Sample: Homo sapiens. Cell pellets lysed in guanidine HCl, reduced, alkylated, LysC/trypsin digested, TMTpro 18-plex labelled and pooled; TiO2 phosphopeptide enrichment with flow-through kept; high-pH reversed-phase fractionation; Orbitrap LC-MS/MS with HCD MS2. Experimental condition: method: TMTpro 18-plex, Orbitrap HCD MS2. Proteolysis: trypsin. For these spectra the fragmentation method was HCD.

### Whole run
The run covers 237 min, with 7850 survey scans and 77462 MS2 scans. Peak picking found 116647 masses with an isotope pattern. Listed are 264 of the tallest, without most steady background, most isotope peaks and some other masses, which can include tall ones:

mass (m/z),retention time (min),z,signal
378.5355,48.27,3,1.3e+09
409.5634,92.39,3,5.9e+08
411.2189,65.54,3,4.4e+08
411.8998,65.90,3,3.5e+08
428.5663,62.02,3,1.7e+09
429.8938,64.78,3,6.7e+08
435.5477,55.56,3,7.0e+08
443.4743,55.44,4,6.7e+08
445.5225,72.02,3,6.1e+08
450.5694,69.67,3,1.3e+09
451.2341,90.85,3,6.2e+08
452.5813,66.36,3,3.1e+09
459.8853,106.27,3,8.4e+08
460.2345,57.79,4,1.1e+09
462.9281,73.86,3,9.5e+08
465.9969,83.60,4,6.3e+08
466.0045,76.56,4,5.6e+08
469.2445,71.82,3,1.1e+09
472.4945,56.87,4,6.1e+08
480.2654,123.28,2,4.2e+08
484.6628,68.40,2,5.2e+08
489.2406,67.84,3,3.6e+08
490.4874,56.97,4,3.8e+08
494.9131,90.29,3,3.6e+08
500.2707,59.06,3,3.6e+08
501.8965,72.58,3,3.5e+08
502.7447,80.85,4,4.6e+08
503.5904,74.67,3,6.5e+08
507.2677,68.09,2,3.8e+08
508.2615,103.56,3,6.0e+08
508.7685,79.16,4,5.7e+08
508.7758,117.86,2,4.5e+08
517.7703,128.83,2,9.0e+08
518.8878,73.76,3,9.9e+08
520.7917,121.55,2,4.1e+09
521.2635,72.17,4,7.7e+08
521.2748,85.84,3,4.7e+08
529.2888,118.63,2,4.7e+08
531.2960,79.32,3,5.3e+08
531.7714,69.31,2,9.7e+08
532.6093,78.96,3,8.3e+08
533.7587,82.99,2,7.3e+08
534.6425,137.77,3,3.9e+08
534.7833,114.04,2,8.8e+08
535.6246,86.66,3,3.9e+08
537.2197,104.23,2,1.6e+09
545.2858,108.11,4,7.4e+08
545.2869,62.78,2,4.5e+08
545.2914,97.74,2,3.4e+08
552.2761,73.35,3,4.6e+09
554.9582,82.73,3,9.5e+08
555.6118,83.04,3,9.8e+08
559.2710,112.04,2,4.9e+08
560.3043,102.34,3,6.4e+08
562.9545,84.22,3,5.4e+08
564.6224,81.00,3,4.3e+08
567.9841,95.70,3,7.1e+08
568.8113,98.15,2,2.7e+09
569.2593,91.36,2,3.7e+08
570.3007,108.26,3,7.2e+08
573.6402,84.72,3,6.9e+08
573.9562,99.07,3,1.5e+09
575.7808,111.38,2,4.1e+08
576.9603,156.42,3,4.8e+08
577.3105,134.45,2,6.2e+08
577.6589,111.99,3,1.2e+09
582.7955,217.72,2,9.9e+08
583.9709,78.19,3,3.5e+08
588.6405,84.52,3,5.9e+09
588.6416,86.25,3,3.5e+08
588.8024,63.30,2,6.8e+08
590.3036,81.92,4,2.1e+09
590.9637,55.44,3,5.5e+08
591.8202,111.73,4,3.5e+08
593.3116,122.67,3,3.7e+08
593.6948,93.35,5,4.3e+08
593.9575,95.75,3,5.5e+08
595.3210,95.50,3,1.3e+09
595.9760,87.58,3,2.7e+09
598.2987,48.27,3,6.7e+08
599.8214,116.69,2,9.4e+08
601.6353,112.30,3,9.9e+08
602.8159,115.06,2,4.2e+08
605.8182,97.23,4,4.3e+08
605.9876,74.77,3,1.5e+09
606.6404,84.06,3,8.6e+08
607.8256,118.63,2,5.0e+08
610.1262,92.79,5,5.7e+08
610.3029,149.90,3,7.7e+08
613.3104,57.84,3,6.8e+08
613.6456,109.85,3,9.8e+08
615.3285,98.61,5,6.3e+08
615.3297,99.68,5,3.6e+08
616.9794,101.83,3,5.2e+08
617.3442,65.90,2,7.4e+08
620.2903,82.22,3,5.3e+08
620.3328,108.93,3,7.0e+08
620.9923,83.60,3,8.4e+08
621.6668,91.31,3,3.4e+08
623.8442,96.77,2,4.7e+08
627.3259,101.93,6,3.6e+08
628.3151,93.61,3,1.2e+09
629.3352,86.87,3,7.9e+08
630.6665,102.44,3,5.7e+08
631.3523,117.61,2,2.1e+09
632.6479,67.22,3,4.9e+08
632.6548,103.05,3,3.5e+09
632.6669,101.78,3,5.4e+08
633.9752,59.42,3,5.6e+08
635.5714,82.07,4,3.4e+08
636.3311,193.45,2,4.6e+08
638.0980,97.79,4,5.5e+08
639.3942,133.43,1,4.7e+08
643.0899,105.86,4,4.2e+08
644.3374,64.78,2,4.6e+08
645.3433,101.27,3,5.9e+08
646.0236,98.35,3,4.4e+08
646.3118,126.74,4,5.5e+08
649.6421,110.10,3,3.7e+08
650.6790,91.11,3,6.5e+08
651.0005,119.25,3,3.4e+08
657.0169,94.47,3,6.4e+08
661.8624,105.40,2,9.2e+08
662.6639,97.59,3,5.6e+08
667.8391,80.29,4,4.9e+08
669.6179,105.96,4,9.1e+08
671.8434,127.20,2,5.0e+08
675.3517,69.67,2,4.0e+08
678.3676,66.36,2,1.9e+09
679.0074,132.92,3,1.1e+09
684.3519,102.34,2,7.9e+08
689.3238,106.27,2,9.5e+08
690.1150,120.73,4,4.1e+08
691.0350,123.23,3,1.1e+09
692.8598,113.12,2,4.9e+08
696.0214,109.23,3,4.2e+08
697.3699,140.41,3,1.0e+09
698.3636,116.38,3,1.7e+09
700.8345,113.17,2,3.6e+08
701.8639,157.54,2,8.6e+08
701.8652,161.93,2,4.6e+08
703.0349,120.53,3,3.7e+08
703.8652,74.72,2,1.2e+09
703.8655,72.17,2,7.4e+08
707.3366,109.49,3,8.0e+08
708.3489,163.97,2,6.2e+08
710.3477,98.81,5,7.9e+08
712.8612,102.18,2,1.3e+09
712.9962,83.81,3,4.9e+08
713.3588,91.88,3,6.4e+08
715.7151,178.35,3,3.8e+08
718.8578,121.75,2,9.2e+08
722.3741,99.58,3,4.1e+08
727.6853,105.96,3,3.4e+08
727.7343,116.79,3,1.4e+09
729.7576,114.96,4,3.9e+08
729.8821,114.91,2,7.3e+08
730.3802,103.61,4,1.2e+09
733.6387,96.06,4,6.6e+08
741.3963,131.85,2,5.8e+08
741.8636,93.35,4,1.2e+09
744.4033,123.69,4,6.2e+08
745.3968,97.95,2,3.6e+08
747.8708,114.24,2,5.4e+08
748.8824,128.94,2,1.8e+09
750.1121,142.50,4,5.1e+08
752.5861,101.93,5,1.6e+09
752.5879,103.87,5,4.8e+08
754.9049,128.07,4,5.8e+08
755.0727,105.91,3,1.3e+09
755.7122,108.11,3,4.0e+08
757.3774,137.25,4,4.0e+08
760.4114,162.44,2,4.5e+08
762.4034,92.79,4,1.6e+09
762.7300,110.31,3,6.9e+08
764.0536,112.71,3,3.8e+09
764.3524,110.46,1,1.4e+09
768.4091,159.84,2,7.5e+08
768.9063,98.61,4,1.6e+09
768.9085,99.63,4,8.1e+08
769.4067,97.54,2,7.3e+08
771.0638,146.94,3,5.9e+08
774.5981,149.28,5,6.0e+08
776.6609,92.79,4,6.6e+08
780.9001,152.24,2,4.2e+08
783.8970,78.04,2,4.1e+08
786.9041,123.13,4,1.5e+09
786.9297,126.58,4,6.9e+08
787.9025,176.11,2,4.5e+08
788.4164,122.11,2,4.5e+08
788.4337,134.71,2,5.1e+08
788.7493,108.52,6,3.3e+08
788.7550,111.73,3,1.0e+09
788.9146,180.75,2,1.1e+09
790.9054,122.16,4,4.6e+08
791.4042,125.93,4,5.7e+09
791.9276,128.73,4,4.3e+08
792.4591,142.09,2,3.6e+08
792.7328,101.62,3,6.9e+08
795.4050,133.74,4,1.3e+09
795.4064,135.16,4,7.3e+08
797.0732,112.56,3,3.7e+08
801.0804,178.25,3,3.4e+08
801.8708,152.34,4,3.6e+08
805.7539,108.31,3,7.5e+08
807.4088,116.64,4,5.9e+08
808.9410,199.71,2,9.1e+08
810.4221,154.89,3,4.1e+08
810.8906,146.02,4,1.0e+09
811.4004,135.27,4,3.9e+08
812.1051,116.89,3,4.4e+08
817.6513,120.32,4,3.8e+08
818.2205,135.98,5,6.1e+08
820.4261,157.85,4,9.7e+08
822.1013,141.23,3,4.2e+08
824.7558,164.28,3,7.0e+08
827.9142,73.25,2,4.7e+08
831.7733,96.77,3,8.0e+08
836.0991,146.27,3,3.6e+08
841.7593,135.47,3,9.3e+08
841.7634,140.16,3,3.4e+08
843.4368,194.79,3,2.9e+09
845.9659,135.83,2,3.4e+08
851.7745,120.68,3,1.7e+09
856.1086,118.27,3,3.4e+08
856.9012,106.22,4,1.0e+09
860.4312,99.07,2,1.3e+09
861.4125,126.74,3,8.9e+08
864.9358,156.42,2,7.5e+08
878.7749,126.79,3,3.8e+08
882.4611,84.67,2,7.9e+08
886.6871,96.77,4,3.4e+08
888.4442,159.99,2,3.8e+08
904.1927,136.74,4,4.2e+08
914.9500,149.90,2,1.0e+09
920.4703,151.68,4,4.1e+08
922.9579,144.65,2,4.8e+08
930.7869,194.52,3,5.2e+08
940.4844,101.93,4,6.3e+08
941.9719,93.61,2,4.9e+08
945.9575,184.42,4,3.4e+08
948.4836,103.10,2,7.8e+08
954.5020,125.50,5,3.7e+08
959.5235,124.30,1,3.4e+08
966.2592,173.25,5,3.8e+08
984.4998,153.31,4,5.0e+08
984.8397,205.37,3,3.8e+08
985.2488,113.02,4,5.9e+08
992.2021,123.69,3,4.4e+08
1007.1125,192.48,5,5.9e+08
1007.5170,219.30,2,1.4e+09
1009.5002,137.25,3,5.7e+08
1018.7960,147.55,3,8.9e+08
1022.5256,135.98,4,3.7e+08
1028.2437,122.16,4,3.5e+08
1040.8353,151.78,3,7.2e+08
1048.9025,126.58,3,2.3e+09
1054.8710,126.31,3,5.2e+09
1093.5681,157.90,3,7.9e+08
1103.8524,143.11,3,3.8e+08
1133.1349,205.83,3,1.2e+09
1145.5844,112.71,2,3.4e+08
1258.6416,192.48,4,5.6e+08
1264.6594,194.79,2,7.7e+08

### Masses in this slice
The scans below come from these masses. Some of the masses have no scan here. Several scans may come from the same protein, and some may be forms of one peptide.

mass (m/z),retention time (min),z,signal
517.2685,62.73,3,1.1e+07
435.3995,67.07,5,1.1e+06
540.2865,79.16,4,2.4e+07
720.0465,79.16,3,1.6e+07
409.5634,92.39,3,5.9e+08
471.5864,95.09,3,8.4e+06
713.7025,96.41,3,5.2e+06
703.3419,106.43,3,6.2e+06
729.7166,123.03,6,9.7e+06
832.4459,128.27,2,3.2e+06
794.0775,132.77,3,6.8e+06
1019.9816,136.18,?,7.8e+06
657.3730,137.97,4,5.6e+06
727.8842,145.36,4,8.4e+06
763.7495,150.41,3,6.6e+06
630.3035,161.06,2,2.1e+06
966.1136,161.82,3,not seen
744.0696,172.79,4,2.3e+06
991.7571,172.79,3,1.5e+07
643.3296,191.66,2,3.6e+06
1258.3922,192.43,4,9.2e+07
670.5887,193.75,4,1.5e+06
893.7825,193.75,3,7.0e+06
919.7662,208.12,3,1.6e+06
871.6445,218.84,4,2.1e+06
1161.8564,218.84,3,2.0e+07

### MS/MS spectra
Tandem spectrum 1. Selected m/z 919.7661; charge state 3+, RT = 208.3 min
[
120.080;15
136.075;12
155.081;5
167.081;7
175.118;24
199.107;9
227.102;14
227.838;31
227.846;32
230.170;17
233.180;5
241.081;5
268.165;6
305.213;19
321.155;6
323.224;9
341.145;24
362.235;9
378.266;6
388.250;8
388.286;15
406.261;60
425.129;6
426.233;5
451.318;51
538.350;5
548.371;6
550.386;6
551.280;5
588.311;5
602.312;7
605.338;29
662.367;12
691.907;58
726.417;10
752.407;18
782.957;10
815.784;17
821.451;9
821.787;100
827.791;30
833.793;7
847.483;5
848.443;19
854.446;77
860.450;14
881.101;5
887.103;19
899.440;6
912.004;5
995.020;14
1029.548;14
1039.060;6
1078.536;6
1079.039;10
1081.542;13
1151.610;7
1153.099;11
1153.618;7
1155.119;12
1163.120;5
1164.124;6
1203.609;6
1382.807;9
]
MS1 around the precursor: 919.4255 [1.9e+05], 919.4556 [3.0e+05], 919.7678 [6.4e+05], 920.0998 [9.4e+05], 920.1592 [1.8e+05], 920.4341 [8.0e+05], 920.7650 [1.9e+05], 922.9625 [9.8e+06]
Potential peptides:
1. [TMTpro]-TPS[Phospho]S[Phospho]EEIS[Phospho]PTK[TMTpro]FPGLYR, probability 0.95
From: RalA-binding protein 1 (RALBP1, Q15311)
Matched peaks: {"y1+": 175.118, "y5+": 605.338, "y6+": 752.407, "y9+": 1382.807, "y9++": 691.907, "b1+": 406.261, "y2-NH3+": 321.155, "y5-NH3+": 588.311, "y10-H3PO4++": 726.417, "y11-H3PO4++": 782.957, "y12-H3PO4++": 847.483, "y13-H3PO4++": 912.004, "a1+": 378.266, "precursor-H3PO4+++": 887.103, "PGL internal": 268.165, "immonium F": 120.080, "immonium Y": 136.075, "cleaved tag": 305.213}

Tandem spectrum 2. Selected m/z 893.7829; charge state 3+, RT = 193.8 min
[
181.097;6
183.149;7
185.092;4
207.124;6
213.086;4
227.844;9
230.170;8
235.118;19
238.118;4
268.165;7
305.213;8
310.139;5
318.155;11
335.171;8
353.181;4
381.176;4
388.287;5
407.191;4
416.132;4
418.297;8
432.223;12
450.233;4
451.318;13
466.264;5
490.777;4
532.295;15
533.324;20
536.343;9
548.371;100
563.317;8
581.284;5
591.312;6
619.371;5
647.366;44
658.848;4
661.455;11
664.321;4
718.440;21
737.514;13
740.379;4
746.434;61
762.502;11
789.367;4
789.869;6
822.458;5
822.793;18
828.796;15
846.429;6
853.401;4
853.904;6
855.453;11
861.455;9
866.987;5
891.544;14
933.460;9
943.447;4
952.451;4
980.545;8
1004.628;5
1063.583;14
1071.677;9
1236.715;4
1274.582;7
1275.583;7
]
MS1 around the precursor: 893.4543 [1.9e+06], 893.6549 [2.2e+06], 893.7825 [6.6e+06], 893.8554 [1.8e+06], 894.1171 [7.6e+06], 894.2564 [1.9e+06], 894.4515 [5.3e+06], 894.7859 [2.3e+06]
Potential peptides:
1. [TMTpro]-LDNVPHT[Phospho]PS[Phospho]SYIETLPK[TMTpro], probability 0.80
2. [TMTpro]-LDNVPHT[Phospho]PSS[Phospho]YIETLPK[TMTpro], probability 0.20
From: Nucleosome assembly protein 1-like 4 (NAP1L4, Q99733)
Matched peaks (top candidate): {"y1+": 451.318, "y2+": 548.371, "y3+": 661.455, "y4+": 762.502, "y5+": 891.544, "y6+": 1004.628, "b1+": 418.297, "b2+": 533.324, "b3+": 647.366, "b4+": 746.434, "b6+": 980.545, "b6++": 490.777, "b7++": 581.284, "y8-H2O+": 1236.715, "b7-H3PO4+": 1063.583, "b7-H3PO4++": 532.295, "b9-H3PO4++": 664.321, "b11-H3PO4++": 789.367, "a3+": 619.371, "a4+": 718.440, "PH-CO internal": 207.124, "PH internal": 235.118, "PHT[Phospho] internal": 416.132, "cleaved tag": 305.213, "b11-H3PO4++ isotope": 789.869}

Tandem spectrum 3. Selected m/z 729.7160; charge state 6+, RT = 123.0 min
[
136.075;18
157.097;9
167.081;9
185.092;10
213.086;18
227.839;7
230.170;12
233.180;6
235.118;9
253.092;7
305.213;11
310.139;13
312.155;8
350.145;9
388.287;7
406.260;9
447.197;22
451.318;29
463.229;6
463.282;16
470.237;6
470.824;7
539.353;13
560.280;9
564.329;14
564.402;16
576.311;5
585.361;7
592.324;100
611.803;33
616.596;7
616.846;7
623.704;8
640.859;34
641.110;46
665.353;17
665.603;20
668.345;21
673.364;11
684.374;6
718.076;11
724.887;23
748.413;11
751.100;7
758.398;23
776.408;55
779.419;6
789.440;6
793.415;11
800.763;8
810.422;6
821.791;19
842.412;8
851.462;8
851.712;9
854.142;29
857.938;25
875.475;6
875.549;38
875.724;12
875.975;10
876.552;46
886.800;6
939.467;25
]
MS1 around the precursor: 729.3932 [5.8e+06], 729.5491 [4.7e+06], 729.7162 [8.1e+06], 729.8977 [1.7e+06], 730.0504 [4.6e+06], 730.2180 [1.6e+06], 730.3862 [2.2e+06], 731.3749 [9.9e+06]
Potential peptides:
1. [TMTpro]-TGEPSPPHDILHEPPDVVS[Phospho]DDEK[TMTpro]DHGK[TMTpro]K[TMTpro] picked at isotope +1, probability 0.99
From: RalA-binding protein 1 (RALBP1, Q15311)
Matched peaks: {"y1+": 451.318, "y3++": 470.824, "y4++": 539.353, "y7+++": 585.361, "y8+++": 623.704, "y15+++": 886.800, "b1+": 406.260, "b2+": 463.282, "b3+": 592.324, "b5+": 776.408, "b9++": 611.803, "b10++": 668.345, "b11++": 724.887, "b12++": 793.415, "b13++": 857.938, "b5-H2O+": 758.398, "a3+": 564.329, "a5+": 748.413, "PPD internal": 310.139, "PDV internal": 312.155, "PHD internal": 350.145, "PPHD internal": 447.197, "PHDI internal": 463.229, "PPHDI internal": 560.280, "PHDIL internal": 576.311, "PPHDIL internal": 673.364, "cleaved tag": 305.213}

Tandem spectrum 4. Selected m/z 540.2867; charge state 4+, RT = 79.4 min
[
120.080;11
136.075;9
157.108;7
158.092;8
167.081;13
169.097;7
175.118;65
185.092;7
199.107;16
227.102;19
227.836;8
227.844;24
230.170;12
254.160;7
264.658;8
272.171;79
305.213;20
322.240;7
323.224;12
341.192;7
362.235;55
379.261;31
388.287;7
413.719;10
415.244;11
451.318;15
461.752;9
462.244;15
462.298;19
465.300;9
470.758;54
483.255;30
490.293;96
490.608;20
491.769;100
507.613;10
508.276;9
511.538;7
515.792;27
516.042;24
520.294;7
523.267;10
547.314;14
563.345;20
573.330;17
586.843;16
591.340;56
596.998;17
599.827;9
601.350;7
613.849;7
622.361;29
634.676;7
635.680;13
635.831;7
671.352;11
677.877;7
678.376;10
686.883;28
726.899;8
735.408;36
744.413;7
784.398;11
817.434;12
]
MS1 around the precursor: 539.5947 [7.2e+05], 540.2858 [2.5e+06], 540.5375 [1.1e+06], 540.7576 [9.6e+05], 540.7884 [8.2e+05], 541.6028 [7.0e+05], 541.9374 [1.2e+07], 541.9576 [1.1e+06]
Potential peptides:
1. [TMTpro]-GQTPEAGADK[TMTpro]RS[Phospho]PR, probability 0.99
From: Sperm-associated antigen 1 (SPAG1, Q07617)
Matched peaks: {"y1+": 175.118, "y2+": 272.171, "y8++": 635.831, "y9++": 671.352, "y11++": 784.398, "y11+++": 523.267, "b1+": 362.235, "b2+": 490.293, "b3+": 591.340, "b5+": 817.434, "y1-H2O+": 157.108, "y1-NH3+": 158.092, "y2-H2O+": 254.160, "y3-H3PO4+": 341.192, "y5-H3PO4++": 465.300, "y8-H3PO4++": 586.843, "y9-H3PO4++": 622.361, "y10-H3PO4++": 686.883, "y11-H3PO4++": 735.408, "b3-H2O+": 573.330, "a2+": 462.298, "a3+": 563.345, "precursor-H3PO4++++": 515.792, "TP internal": 199.107, "PE internal": 227.102, "cleaved tag": 305.213, "precursor-H3PO4++++ isotope": 516.042}

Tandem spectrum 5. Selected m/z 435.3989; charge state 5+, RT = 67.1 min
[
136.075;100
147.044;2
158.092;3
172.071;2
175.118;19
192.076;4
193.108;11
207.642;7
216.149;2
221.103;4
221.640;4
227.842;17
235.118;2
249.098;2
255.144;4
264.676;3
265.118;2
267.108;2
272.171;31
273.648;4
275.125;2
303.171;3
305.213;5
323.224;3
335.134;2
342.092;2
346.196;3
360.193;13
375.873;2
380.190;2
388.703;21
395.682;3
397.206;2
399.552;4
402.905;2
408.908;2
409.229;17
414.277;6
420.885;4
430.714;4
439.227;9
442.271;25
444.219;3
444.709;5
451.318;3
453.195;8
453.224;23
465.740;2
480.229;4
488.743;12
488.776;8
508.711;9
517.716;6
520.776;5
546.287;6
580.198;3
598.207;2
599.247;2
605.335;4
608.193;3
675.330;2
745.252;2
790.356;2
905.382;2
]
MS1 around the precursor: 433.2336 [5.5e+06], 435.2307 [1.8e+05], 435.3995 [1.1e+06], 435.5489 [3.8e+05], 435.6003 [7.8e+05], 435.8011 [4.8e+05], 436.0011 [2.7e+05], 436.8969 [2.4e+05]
Potential peptides:
1. [TMTpro]-HYNGEAYEDDEHHPR, probability 0.99
From: DnaJ homolog subfamily A member 1 (DNAJA1, P31689)
Matched peaks: {"y1+": 175.118, "y2+": 272.171, "y3+": 409.229, "y4+": 546.287, "y4++": 273.648, "y5+": 675.330, "y6+": 790.356, "y6++": 395.682, "y7+": 905.382, "y7++": 453.195, "y8++": 517.716, "y9++": 599.247, "b1+": 442.271, "b1++": 221.640, "b2+": 605.335, "b2++": 303.171, "b3++": 360.193, "b4++": 388.703, "b5++": 453.224, "b6++": 488.743, "y1-NH3+": 158.092, "y2-NH3+": 255.144, "y8-H2O++": 508.711, "b4-NH3++": 380.190, "b5-H2O++": 444.219, "b5-NH3++": 444.709, "b6-NH3++": 480.229, "a1+": 414.277, "NG internal": 172.071, "HP internal": 235.118, "EH-H2O internal": 249.098, "EH internal": 267.108, "HH internal": 275.125, "YNG internal": 335.134, "immonium Y": 136.075, "cleaved tag": 305.213}

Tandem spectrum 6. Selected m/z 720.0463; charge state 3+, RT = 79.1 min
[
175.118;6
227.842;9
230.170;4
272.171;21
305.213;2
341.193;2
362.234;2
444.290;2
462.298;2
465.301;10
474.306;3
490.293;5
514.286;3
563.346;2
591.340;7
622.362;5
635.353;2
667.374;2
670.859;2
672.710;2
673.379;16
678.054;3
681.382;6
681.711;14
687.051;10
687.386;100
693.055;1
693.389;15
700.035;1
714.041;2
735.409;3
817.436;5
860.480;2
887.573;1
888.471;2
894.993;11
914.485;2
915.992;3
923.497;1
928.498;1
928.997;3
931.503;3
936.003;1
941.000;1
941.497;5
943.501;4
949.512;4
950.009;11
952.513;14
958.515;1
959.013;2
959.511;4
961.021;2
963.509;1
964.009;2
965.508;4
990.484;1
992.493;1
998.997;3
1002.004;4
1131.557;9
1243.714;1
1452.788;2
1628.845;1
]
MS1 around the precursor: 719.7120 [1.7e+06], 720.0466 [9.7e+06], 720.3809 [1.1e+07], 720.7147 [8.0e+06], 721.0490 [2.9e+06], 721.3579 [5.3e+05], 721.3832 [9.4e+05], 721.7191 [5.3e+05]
Same neutral mass as scan 4, at another charge and at about the same time. The peaks in common include that scan's b1+, b2+, b3+, b5+, y1+ and y2+.
Potential peptides:
1. [TMTpro]-GQTPEAGADK[TMTpro]RS[Phospho]PR, probability 0.99
From: Sperm-associated antigen 1 (SPAG1, Q07617)
Matched peaks: {"y1+": 175.118, "y2+": 272.171, "y5++": 514.286, "b1+": 362.234, "b2+": 490.293, "b3+": 591.340, "b5+": 817.436, "b6+": 888.471, "b9+": 1131.557, "b11++": 860.480, "y3-H3PO4+": 341.193, "y5-H3PO4++": 465.301, "y9-H3PO4+": 1243.714, "y9-H3PO4++": 622.362, "y11-H3PO4++": 735.409, "b12-H3PO4++": 894.993, "a2+": 462.298, "a3+": 563.346, "precursor-H3PO4+++": 687.386, "precursor-H2O+++": 714.041, "cleaved tag": 305.213}

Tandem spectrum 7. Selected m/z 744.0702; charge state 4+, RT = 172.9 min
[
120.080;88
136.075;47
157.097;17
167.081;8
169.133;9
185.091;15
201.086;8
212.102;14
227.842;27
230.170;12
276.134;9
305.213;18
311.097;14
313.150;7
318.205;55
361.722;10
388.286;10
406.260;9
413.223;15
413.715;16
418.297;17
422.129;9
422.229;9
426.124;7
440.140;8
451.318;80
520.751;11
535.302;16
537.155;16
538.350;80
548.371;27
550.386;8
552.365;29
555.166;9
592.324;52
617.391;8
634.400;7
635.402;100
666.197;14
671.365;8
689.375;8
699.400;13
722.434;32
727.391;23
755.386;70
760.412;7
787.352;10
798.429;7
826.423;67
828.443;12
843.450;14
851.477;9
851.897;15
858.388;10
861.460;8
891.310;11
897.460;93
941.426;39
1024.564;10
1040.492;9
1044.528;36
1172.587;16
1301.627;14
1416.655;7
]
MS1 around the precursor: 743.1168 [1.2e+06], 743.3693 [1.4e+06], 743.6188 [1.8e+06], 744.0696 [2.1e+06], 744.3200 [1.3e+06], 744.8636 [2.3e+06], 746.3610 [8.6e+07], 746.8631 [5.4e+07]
Potential peptides:
1. [TMTpro]-TEGYAAFQEDS[Phospho]S[Phospho]GDEAESPSK[TMTpro], probability 0.99
From: RalA-binding protein 1 (RALBP1, Q15311)
Matched peaks: {"y1+": 451.318, "y2+": 538.350, "y3+": 635.402, "y3++": 318.205, "y4+": 722.434, "y4++": 361.722, "y5+": 851.477, "b1+": 406.260, "b2+": 535.302, "b3+": 592.324, "b4+": 755.386, "b5+": 826.423, "b6+": 897.460, "b7+": 1044.528, "b8+": 1172.587, "b9+": 1301.627, "b10+": 1416.655, "y3-H2O+": 617.391, "a4+": 727.391, "a5+": 798.429, "SP-CO internal": 157.097, "SP-H2O internal": 167.081, "SP internal": 185.091, "EA internal": 201.086, "FQ internal": 276.134, "immonium F": 120.080, "immonium Y": 136.075, "cleaved tag": 305.213}

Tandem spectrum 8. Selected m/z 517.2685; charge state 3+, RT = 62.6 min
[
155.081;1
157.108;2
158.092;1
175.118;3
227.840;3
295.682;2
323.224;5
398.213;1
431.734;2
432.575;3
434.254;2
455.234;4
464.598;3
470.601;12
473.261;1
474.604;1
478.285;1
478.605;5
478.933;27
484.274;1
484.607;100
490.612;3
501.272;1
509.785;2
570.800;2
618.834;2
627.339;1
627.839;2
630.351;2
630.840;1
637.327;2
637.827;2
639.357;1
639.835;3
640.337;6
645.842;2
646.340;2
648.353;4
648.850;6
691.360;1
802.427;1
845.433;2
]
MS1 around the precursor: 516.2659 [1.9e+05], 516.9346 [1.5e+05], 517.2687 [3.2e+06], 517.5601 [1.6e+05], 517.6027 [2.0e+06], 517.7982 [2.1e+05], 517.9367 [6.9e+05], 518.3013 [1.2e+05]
Potential peptides:
1. [TMTpro]-ERGPPRGPGS[Phospho]R, probability 0.99
From: YLP motif-containing protein 1 (YLPM1, P49750)
Matched peaks: {"y1+": 175.118, "b1+": 434.254, "b2++": 295.682, "y1-H2O+": 157.108, "y1-NH3+": 158.092, "y4-H3PO4+": 398.213, "y5-H3PO4+": 455.234, "y9-H3PO4++": 431.734, "y10-H3PO4++": 509.785, "b3-NH3+": 630.351, "b10-H3PO4++": 639.357, "precursor-H3PO4+++": 484.607, "GP internal": 155.081}

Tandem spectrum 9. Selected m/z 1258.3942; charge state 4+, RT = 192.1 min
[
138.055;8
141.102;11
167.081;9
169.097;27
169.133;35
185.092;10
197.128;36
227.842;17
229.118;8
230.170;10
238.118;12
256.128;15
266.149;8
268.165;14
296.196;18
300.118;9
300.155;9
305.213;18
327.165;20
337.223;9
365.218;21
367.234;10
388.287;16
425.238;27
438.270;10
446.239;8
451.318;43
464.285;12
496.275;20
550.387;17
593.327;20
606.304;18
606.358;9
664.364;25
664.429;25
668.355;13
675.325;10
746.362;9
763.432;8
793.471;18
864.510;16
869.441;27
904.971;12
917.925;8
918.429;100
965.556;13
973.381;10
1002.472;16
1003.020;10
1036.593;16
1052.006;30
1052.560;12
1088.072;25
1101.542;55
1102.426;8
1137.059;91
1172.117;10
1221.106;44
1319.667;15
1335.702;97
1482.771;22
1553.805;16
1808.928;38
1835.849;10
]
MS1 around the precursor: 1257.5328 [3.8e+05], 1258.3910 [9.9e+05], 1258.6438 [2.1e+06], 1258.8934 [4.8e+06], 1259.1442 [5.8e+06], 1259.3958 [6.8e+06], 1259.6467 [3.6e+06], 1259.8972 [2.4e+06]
Potential peptides: unidentified

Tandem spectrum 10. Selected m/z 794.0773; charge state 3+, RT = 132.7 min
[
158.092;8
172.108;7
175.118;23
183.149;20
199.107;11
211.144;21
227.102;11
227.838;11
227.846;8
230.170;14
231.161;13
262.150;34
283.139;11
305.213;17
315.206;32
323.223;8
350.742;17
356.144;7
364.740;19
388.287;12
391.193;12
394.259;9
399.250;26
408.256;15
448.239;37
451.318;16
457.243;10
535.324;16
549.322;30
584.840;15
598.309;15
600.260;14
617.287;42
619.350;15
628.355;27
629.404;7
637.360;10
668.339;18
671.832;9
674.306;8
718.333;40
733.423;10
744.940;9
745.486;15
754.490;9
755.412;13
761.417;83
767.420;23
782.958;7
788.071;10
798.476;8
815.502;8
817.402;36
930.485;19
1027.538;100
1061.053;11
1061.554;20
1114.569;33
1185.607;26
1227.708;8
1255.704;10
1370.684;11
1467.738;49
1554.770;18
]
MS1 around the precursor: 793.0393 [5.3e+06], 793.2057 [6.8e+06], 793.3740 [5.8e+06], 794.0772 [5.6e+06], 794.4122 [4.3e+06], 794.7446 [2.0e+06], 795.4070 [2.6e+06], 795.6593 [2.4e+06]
Potential peptides:
1. [TMTpro]-RVS[Phospho]VSPGQASPLVTPEESR, probability 0.98
From: tRNA pseudouridine synthase-like 1 (PUSL1, Q8N0Z8)
Matched peaks: {"y1+": 175.118, "y2+": 262.150, "y3+": 391.193, "y5+": 617.287, "y6+": 718.333, "y7+": 817.402, "y8+": 930.485, "y9+": 1027.538, "y10+": 1114.569, "y11+": 1185.607, "y13+": 1370.684, "y14+": 1467.738, "y15+": 1554.770, "b1++": 231.161, "b5++": 457.243, "b8++": 598.309, "y1-NH3+": 158.092, "y5-NH3+": 600.260, "b3-H3PO4+": 629.404, "b3-H3PO4++": 315.206, "b4-H3PO4++": 364.740, "b5-H3PO4+": 815.502, "b5-H3PO4++": 408.256, "b5-H2O++": 448.239, "b8-H3PO4++": 549.322, "b9-H3PO4++": 584.840, "b10-H3PO4+": 1255.704, "b10-H3PO4++": 628.355, "b10-H2O++": 668.339, "b12-H3PO4++": 733.423, "b13-H3PO4++": 782.958, "precursor-H3PO4+++": 761.417, "precursor-H2O+++": 788.071, "PL-CO internal": 183.149, "TP internal": 199.107, "PL internal": 211.144, "PE internal": 227.102, "PGQ internal": 283.139, "PEE internal": 356.144, "cleaved tag": 305.213}

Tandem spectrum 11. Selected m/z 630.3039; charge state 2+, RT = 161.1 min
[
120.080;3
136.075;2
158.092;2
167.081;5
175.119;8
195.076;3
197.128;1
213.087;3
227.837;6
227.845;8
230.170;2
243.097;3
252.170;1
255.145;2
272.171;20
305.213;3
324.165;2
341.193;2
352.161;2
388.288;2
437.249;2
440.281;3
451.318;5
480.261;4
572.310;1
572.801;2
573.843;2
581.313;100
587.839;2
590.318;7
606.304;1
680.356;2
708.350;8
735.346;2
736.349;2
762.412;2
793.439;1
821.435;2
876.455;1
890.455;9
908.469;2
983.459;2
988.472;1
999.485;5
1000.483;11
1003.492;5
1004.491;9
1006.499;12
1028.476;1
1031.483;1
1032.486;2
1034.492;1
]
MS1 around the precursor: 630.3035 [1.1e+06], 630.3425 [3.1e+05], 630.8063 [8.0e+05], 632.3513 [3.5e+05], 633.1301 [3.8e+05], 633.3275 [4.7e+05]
Potential peptides: unknown

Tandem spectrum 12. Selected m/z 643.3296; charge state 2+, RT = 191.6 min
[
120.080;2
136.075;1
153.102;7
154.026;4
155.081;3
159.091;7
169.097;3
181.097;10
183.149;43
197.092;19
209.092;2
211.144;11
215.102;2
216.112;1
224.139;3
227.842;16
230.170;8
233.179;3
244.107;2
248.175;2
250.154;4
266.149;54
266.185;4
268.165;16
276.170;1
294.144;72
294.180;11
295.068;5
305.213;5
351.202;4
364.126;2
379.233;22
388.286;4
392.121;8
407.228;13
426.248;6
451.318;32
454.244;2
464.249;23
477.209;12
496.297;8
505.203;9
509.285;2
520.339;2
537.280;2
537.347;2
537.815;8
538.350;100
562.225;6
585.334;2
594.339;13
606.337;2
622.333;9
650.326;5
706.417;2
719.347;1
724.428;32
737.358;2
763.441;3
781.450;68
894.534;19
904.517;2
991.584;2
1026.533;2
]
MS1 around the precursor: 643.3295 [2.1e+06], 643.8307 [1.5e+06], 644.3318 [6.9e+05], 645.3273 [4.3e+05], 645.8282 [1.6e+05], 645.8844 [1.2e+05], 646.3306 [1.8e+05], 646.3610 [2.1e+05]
Potential peptides:
1. [Acetyl]-AT[Phospho]PLGWSK[TMTpro], probability 0.99
From: Spermatogenesis-associated protein 24 (SPATA24, Q86W54)
Matched peaks: {"y1+": 451.318, "y2+": 538.350, "y3+": 724.428, "y4+": 781.450, "y5+": 894.534, "y6+": 991.584, "y6++": 496.297, "b2+": 295.068, "b3+": 392.121, "b4+": 505.203, "b5+": 562.225, "y2-H2O+": 520.339, "y3-H2O+": 706.417, "y4-H2O+": 763.441, "y7-H3PO4++": 537.815, "b2-H3PO4+": 197.092, "b3-H3PO4+": 294.144, "b4-H3PO4+": 407.228, "b5-H3PO4+": 464.249, "b6-H3PO4+": 650.326, "b7-H3PO4+": 737.358, "a3+": 364.126, "a4+": 477.209, "precursor-H3PO4++": 594.339, "PL-CO internal": 183.149, "PL internal": 211.144, "GW-CO internal": 216.112, "GW internal": 244.107, "PLG internal": 268.165, "PLGW internal": 454.244, "immonium W": 159.091, "cleaved tag": 305.213}

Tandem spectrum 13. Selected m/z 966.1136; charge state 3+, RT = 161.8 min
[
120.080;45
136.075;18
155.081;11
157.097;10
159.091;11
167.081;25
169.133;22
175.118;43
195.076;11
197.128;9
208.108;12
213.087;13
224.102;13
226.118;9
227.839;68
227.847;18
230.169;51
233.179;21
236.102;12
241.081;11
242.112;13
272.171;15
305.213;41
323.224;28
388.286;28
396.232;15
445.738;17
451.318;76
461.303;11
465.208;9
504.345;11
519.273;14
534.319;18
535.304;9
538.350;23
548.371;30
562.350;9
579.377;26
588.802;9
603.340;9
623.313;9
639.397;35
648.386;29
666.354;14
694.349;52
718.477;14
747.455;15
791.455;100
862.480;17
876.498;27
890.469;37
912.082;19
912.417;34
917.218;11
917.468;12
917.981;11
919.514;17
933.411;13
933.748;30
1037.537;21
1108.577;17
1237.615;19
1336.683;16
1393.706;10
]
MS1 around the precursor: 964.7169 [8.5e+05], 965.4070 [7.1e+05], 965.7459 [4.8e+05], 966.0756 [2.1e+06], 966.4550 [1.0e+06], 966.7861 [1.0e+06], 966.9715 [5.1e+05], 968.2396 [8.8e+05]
Potential peptides:
1. [TMTpro]-TQC[Carbamidomethyl]PVFAEVGC[Carbamidomethyl]S[Phospho]PC[Carbamidomethyl]GAPDQK[TMTpro], probability 0.99
From: Probable E3 ubiquitin-protein ligase HECTD4 (HECTD4, Q9Y4D8)
Matched peaks: {"y1+": 451.318, "y2+": 579.377, "y4+": 791.455, "y4++": 396.232, "y6+": 919.514, "y8++": 588.802, "b2+": 534.319, "b3+": 694.349, "b5+": 890.469, "b6+": 1037.537, "b7+": 1108.577, "b8+": 1237.615, "b9+": 1336.683, "b10+": 1393.706, "y2-NH3+": 562.350, "y9-H3PO4++": 623.313, "a3+": 666.354, "a5+": 862.480, "GAP internal": 226.118, "immonium F": 120.080, "cleaved tag": 305.213}

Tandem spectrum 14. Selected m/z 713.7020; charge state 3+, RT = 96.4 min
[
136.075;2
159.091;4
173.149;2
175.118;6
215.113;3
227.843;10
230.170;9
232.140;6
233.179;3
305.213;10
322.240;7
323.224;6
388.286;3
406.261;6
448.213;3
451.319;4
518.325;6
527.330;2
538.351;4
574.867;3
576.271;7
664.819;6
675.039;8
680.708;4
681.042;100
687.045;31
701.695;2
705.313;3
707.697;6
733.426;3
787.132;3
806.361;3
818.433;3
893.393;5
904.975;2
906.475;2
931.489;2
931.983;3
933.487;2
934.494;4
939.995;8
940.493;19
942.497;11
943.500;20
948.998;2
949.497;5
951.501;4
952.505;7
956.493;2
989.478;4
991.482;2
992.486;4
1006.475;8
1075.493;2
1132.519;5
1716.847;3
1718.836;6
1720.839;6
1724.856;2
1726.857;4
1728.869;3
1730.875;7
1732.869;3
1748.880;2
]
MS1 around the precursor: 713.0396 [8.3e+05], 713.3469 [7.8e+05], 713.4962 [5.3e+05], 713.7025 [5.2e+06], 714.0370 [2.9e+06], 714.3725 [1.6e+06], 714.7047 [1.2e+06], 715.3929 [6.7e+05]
Potential peptides:
1. [TMTpro]-TAK[TMTpro]GS[Phospho]LSTEQSERG, probability 0.99
From: Transcription factor 20 (TCF20, Q9UGU0)
Matched peaks: {"y2+": 232.140, "y4+": 448.213, "y5+": 576.271, "y6+": 705.313, "y7+": 806.361, "y8+": 893.393, "y9+": 1006.475, "b1+": 406.261, "y2-NH3+": 215.113, "y10-H3PO4+": 1075.493, "y11-H3PO4+": 1132.519, "y13-H3PO4++": 818.433, "b5-H3PO4++": 518.325, "b6-H3PO4++": 574.867, "b9-H3PO4++": 733.426, "precursor-H3PO4+++": 681.042, "precursor-H2O+++": 707.697, "cleaved tag": 305.213}

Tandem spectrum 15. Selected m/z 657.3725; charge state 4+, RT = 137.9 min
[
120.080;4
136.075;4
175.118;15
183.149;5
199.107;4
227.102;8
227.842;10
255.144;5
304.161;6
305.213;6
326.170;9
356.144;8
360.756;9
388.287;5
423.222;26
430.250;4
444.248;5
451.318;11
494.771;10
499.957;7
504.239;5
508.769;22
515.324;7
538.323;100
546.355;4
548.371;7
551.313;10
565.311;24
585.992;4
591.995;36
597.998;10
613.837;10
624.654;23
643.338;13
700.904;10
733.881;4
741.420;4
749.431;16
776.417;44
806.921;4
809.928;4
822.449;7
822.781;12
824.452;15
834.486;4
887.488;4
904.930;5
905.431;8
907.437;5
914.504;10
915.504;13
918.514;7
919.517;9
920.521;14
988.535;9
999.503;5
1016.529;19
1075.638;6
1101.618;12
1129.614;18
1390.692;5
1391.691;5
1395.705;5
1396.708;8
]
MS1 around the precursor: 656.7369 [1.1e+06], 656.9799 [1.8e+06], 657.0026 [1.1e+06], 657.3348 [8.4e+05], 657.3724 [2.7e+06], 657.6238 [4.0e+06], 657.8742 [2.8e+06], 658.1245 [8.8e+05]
Potential peptides:
1. [TMTpro]-RAPEEELPPLDPEEIRK[TMTpro], probability 0.90
From: Ribonucleoprotein PTB-binding 1 (RAVER1, Q8IY67)
Matched peaks: {"y1+": 451.318, "y3++": 360.756, "y6+": 1075.638, "y6++": 538.323, "y9++": 700.904, "y10++": 749.431, "y10+++": 499.957, "b5+": 887.488, "b5++": 444.248, "b6+": 1016.529, "b6++": 508.769, "b7+": 1129.614, "b7++": 565.311, "b8++": 613.837, "b11++": 776.417, "b2-NH3+": 515.324, "b4-NH3+": 741.420, "b6-NH3+": 999.503, "a6+": 988.535, "a7+": 1101.618, "PE-CO internal": 199.107, "PE internal": 227.102, "PLD internal": 326.170, "PEE internal": 356.144, "PPLD internal": 423.222, "cleaved tag": 305.213}

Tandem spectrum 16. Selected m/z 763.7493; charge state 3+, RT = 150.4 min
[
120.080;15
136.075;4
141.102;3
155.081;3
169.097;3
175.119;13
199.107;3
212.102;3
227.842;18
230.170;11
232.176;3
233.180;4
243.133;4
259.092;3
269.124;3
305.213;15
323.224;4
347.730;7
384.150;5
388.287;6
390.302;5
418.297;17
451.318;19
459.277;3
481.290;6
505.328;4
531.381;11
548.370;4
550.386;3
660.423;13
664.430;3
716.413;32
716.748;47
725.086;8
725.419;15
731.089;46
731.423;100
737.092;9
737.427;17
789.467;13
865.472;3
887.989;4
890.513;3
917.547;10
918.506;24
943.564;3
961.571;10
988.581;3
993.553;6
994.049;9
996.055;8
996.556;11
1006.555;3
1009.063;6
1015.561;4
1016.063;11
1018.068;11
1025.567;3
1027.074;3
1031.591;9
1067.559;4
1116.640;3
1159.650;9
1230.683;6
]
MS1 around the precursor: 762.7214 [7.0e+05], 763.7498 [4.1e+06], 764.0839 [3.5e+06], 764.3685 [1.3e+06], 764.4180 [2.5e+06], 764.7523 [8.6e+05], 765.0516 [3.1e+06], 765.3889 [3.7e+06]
Potential peptides:
1. [TMTpro]-LLEEEIQAPTS[Phospho]SK[TMTpro]R, probability 0.55
2. [TMTpro]-LLEEEIQAPT[Phospho]SSK[TMTpro]R, probability 0.30
3. [TMTpro]-LLEEEIQAPTSS[Phospho]K[TMTpro]R, probability 0.10
From: RNA polymerase II-associated factor 1 homolog (PAF1, Q8N7H5)
Matched peaks (top candidate): {"y1+": 175.119, "y3++": 347.730, "b1+": 418.297, "b2+": 531.381, "b3+": 660.423, "b4+": 789.467, "b5+": 918.506, "b6+": 1031.591, "b7+": 1159.650, "b8+": 1230.683, "y6-H3PO4+": 961.571, "y6-H3PO4++": 481.290, "a1+": 390.302, "a5+": 890.513, "precursor-H3PO4+++": 731.089, "cleaved tag": 305.213, "precursor-H3PO4+++ isotope": 731.423}

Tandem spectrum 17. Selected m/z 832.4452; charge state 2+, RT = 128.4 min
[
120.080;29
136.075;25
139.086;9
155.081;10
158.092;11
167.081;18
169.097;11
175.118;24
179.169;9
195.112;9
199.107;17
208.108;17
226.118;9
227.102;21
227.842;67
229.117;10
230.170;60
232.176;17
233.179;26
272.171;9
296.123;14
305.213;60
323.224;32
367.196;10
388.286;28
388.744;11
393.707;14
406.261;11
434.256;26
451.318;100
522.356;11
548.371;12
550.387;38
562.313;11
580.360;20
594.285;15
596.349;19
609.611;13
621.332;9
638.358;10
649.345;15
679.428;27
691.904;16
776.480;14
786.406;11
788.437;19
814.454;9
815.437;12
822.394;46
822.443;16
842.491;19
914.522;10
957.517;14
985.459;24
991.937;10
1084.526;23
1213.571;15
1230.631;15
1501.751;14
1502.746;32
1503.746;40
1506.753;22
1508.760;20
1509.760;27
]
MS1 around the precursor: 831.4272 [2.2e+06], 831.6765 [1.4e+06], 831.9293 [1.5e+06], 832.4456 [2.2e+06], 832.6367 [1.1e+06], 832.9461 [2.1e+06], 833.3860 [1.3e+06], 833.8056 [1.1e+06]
Potential peptides:
1. [TMTpro]-EC[Carbamidomethyl]IDYVEK[TMTpro], probability 0.99
From: RalA-binding protein 1 (RALBP1, Q15311)
Matched peaks: {"y1+": 451.318, "y2+": 580.360, "y3+": 679.428, "y4+": 842.491, "y5+": 957.517, "y7+": 1230.631, "b1+": 434.256, "b2+": 594.285, "b4+": 822.394, "b5+": 985.459, "b6+": 1084.526, "b7+": 1213.571, "a1+": 406.261, "immonium Y": 136.075, "cleaved tag": 305.213}

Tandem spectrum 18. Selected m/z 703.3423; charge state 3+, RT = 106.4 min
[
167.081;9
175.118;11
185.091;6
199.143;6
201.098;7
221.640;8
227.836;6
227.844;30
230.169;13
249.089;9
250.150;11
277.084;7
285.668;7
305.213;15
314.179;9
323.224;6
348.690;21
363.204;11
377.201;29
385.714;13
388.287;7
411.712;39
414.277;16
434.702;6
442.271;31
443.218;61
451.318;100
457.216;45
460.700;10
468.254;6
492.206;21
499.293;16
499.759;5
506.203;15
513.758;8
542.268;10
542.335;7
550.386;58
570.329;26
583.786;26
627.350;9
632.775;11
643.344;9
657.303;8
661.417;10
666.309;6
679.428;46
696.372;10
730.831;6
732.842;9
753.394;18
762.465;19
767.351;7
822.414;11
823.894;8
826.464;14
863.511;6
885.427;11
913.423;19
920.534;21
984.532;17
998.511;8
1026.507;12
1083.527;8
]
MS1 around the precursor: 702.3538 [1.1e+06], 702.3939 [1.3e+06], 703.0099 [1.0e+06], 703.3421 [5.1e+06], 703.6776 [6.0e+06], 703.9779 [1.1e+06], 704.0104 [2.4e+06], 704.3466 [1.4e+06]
Potential peptides:
1. [TMTpro]-HGAGS[Phospho]GC[Carbamidomethyl]LGTM[Oxidation]EVK[TMTpro], probability 0.99
From: Partitioning defective 6 homolog beta (PARD6B, Q9BYG5)
Matched peaks: {"y1+": 451.318, "y2+": 550.386, "y3+": 679.428, "y4+": 826.464, "y6+": 984.532, "b1+": 442.271, "b1++": 221.640, "b2+": 499.293, "b2++": 250.150, "b3+": 570.329, "b3++": 285.668, "b4+": 627.350, "b4++": 314.179, "b7++": 506.203, "y3-H2O+": 661.417, "y4-CH4SO+": 762.465, "y5-CH4SO+": 863.511, "y6-CH4SO+": 920.534, "b5-H3PO4+": 696.372, "b5-H3PO4++": 348.690, "b6-H3PO4+": 753.394, "b6-H3PO4++": 377.201, "b7-H3PO4+": 913.423, "b7-H3PO4++": 457.216, "b8-H3PO4+": 1026.507, "b8-H3PO4++": 513.758, "b9-H3PO4+": 1083.527, "b9-H3PO4++": 542.268, "b10-H2O++": 632.775, "b11-H3PO4++": 666.309, "b12-H3PO4++": 730.831, "a1+": 414.277, "a3+": 542.335, "TM[Oxidation] internal": 249.089, "M[Oxidation]E internal": 277.084, "cleaved tag": 305.213}

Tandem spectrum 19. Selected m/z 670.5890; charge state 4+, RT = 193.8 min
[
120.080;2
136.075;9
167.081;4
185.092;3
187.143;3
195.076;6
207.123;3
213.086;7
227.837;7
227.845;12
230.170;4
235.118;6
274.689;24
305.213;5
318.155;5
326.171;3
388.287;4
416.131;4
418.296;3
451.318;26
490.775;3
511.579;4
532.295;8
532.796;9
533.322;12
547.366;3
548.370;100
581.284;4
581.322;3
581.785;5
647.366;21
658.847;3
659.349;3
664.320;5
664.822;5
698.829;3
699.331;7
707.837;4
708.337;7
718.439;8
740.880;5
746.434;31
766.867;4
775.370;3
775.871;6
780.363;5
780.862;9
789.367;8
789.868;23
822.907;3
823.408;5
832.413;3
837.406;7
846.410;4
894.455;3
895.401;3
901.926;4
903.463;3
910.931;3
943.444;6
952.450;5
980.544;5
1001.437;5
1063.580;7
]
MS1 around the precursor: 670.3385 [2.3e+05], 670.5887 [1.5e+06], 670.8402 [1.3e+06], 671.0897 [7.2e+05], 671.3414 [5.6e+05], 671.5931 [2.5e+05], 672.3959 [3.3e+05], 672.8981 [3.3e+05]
Potential peptides:
1. [TMTpro]-LDNVPHT[Phospho]PS[Phospho]SYIETLPK[TMTpro], probability 0.85
2. [TMTpro]-LDNVPHT[Phospho]PSS[Phospho]YIETLPK[TMTpro], probability 0.15
From: Nucleosome assembly protein 1-like 4 (NAP1L4, Q99733)
Matched peaks (top candidate): {"y1+": 451.318, "y2+": 548.370, "y2++": 274.689, "b1+": 418.296, "b2+": 533.322, "b3+": 647.366, "b4+": 746.434, "b6+": 980.544, "b6++": 490.775, "b7++": 581.284, "b7-H3PO4+": 1063.580, "b7-H3PO4++": 532.295, "b9-H3PO4++": 664.320, "b10-H3PO4++": 707.837, "b11-H3PO4++": 789.367, "b14-NH3++": 1001.437, "a4+": 718.439, "PH-CO internal": 207.123, "PH internal": 235.118, "PHT[Phospho] internal": 416.131, "immonium Y": 136.075, "cleaved tag": 305.213, "b7-H3PO4++ isotope": 532.796, "b9-H3PO4++ isotope": 664.822, "b10-H3PO4++ isotope": 708.337}

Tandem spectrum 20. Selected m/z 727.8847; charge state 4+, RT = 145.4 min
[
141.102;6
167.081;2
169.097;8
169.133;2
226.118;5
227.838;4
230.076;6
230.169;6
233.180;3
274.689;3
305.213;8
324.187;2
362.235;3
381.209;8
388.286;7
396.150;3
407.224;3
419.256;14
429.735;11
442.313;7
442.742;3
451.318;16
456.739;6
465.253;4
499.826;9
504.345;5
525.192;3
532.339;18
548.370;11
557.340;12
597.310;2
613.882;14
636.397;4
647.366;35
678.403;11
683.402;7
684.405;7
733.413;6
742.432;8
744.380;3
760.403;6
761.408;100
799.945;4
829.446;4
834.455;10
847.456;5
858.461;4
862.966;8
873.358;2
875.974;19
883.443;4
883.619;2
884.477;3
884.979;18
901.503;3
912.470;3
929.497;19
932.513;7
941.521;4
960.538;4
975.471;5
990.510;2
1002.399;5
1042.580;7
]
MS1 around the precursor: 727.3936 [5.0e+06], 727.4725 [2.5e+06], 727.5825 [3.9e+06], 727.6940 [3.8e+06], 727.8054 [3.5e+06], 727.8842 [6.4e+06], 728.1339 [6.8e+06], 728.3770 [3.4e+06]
Potential peptides:
1. [TMTpro]-GGIDNPAITS[Phospho]DQELDDK[TMTpro]K[TMTpro], probability 0.98
From: Rho GTPase-activating protein 5 (ARHGAP5, Q13017)
Matched peaks: {"y1+": 451.318, "y2+": 883.619, "y2++": 442.313, "y3++": 499.826, "y4++": 557.340, "y5++": 613.882, "y6++": 678.403, "y7++": 742.432, "y8++": 799.945, "y9++": 883.443, "y11++": 990.510, "b1+": 362.235, "b2+": 419.256, "b3+": 532.339, "b4+": 647.366, "b5+": 761.408, "b6+": 858.461, "b7+": 929.497, "b8+": 1042.580, "y9-H3PO4++": 834.455, "y10-H3PO4++": 884.979, "y11-H3PO4++": 941.521, "b5-NH3+": 744.380, "b7-NH3+": 912.470, "a3+": 504.345, "a5+": 733.413, "a7+": 901.503, "PA-CO internal": 141.102, "PA internal": 169.097, "DN internal": 230.076, "cleaved tag": 305.213}

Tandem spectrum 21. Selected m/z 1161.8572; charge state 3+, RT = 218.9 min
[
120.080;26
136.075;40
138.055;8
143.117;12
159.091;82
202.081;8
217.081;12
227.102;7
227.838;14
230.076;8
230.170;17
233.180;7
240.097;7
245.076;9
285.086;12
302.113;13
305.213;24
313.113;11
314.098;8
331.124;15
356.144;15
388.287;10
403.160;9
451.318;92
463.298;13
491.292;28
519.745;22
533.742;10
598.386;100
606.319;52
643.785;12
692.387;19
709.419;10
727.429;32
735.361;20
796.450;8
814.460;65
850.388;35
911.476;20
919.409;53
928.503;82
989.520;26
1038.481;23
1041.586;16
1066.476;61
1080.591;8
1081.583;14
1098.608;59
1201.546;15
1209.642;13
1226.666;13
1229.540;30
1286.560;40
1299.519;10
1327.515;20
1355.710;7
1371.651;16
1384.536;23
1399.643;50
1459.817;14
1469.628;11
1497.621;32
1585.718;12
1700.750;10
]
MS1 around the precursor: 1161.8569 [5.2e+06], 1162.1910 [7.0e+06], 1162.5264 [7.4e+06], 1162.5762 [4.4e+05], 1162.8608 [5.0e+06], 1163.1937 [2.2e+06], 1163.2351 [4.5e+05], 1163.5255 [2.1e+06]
Potential peptides:
1. [TMTpro]-WDEDS[Phospho]FYGLWDTNDEQGLNSEFK[TMTpro], probability 0.99
From: YLP motif-containing protein 1 (YLPM1, P49750)
Matched peaks: {"y1+": 451.318, "y2+": 598.386, "y3+": 727.429, "y4+": 814.460, "y5+": 928.503, "y6+": 1041.586, "y7+": 1098.608, "y8+": 1226.666, "y9+": 1355.710, "b1+": 491.292, "b2+": 606.319, "b3+": 735.361, "b4+": 850.388, "b7+": 1327.515, "b8+": 1384.536, "b9+": 1497.621, "y3-H2O+": 709.419, "y4-H2O+": 796.450, "y5-NH3+": 911.476, "y7-H2O+": 1080.591, "y7-NH3+": 1081.583, "y8-NH3+": 1209.642, "b5-H3PO4+": 919.409, "b6-H3PO4+": 1066.476, "b7-H3PO4+": 1229.540, "b8-H3PO4+": 1286.560, "b9-H3PO4+": 1399.643, "b10-H3PO4+": 1585.718, "b11-H3PO4+": 1700.750, "a1+": 463.298, "a7+": 1299.519, "a9+": 1469.628, "NS internal": 202.081, "DT internal": 217.081, "ND internal": 230.076, "DE internal": 245.076, "WD internal": 302.113, "DTN-H2O internal": 313.113, "DTN internal": 331.124, "WDT internal": 403.160, "immonium F": 120.080, "immonium Y": 136.075, "immonium W": 159.091, "cleaved tag": 305.213}

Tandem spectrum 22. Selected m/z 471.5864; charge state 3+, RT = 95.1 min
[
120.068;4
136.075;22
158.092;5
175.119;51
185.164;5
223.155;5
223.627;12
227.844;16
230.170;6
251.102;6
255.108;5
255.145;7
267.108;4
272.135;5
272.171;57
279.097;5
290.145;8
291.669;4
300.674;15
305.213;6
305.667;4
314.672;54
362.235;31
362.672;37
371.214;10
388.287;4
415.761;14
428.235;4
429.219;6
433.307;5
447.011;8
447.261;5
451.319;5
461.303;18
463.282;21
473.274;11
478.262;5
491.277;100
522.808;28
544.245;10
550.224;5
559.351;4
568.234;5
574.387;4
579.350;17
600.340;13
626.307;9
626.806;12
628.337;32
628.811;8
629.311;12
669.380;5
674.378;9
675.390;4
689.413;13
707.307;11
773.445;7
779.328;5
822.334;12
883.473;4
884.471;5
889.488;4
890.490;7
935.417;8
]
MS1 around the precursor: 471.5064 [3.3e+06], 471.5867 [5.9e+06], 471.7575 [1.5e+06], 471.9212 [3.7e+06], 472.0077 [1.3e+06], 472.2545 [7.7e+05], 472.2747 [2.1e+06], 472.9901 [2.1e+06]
Potential peptides:
1. [TMTpro]-GVIDYDRDR, probability 0.99
From: YLP motif-containing protein 1 (YLPM1, P49750)
Matched peaks: {"y1+": 175.119, "y2+": 290.145, "y3++": 223.627, "y5++": 362.672, "b1+": 362.235, "b2+": 461.303, "b3+": 574.387, "b4+": 689.413, "y1-NH3+": 158.092, "y2-H2O+": 272.135, "y3-H2O+": 428.235, "y3-NH3+": 429.219, "y4-NH3+": 544.245, "y5-NH3+": 707.307, "y6-NH3+": 822.334, "y7-NH3+": 935.417, "a2+": 433.307, "DYDR internal": 550.224, "immonium Y": 136.075, "cleaved tag": 305.213}

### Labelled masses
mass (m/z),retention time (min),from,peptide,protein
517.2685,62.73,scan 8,[TMTpro]-ERGPPRGPGS[Phospho]R,YLPM1
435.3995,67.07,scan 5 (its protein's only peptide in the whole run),[TMTpro]-HYNGEAYEDDEHHPR,DNAJA1 (rests on one peptide)
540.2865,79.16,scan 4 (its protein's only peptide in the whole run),[TMTpro]-GQTPEAGADK[TMTpro]RS[Phospho]PR,SPAG1 (rests on one peptide)
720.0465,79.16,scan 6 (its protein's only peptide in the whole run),[TMTpro]-GQTPEAGADK[TMTpro]RS[Phospho]PR,SPAG1 (rests on one peptide)
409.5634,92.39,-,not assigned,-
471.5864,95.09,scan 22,[TMTpro]-GVIDYDRDR,YLPM1
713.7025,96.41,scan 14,[TMTpro]-TAK[TMTpro]GS[Phospho]LSTEQSERG,TCF20
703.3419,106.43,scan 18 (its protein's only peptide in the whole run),[TMTpro]-HGAGS[Phospho]GC[Carbamidomethyl]LGTM[Oxidation]EVK[TMTpro],PARD6B (rests on one peptide)
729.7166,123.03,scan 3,[TMTpro]-TGEPSPPHDILHEPPDVVS[Phospho]DDEK[TMTpro]DHGK[TMTpro]K[TMTpro] picked at isotope +1,RALBP1
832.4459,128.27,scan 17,[TMTpro]-EC[Carbamidomethyl]IDYVEK[TMTpro],RALBP1
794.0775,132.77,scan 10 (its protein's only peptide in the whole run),[TMTpro]-RVS[Phospho]VSPGQASPLVTPEESR,PUSL1 (rests on one peptide)
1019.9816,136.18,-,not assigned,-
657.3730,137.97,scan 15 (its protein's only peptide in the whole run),[TMTpro]-RAPEEELPPLDPEEIRK[TMTpro],RAVER1 (rests on one peptide)
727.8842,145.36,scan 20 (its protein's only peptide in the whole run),[TMTpro]-GGIDNPAITS[Phospho]DQELDDK[TMTpro]K[TMTpro],ARHGAP5 (rests on one peptide)
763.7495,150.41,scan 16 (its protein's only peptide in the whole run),[TMTpro]-LLEEEIQAPTS[Phospho]SK[TMTpro]R (site uncertain),PAF1 (rests on one peptide)
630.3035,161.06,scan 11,not assigned,-
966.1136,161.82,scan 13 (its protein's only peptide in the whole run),[TMTpro]-TQC[Carbamidomethyl]PVFAEVGC[Carbamidomethyl]S[Phospho]PC[Carbamidomethyl]GAPDQK[TMTpro],HECTD4 (rests on one peptide)
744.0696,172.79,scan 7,[TMTpro]-TEGYAAFQEDS[Phospho]S[Phospho]GDEAESPSK[TMTpro],RALBP1
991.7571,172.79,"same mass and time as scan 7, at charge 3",[TMTpro]-TEGYAAFQEDS[Phospho]S[Phospho]GDEAESPSK[TMTpro],RALBP1
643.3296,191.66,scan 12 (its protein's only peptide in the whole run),[Acetyl]-AT[Phospho]PLGWSK[TMTpro],SPATA24 (rests on one peptide)
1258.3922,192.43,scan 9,not assigned,-
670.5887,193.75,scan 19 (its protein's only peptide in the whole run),[TMTpro]-LDNVPHT[Phospho]PS[Phospho]SYIETLPK[TMTpro] (site uncertain),NAP1L4 (rests on one peptide)
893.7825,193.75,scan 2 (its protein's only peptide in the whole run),[TMTpro]-LDNVPHT[Phospho]PS[Phospho]SYIETLPK[TMTpro] (site uncertain),NAP1L4 (rests on one peptide)
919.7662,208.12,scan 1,[TMTpro]-TPS[Phospho]S[Phospho]EEIS[Phospho]PTK[TMTpro]FPGLYR,RALBP1
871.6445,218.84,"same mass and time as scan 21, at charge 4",[TMTpro]-WDEDS[Phospho]FYGLWDTNDEQGLNSEFK[TMTpro],YLPM1
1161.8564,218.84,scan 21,[TMTpro]-WDEDS[Phospho]FYGLWDTNDEQGLNSEFK[TMTpro],YLPM1

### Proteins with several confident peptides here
- Scans 1, 3, 7 and 17: 4 peptides of RalA-binding protein 1 (RALBP1, Q15311). These scans cover residues 27-71, 82-102 and 215-222 of its 655 residues.
- Scans 8, 21 and 22: 3 peptides of YLP motif-containing protein 1 (YLPM1, P49750). These scans cover residues 1143-1153, 1574-1596 and 1724-1732 of its 2146 residues.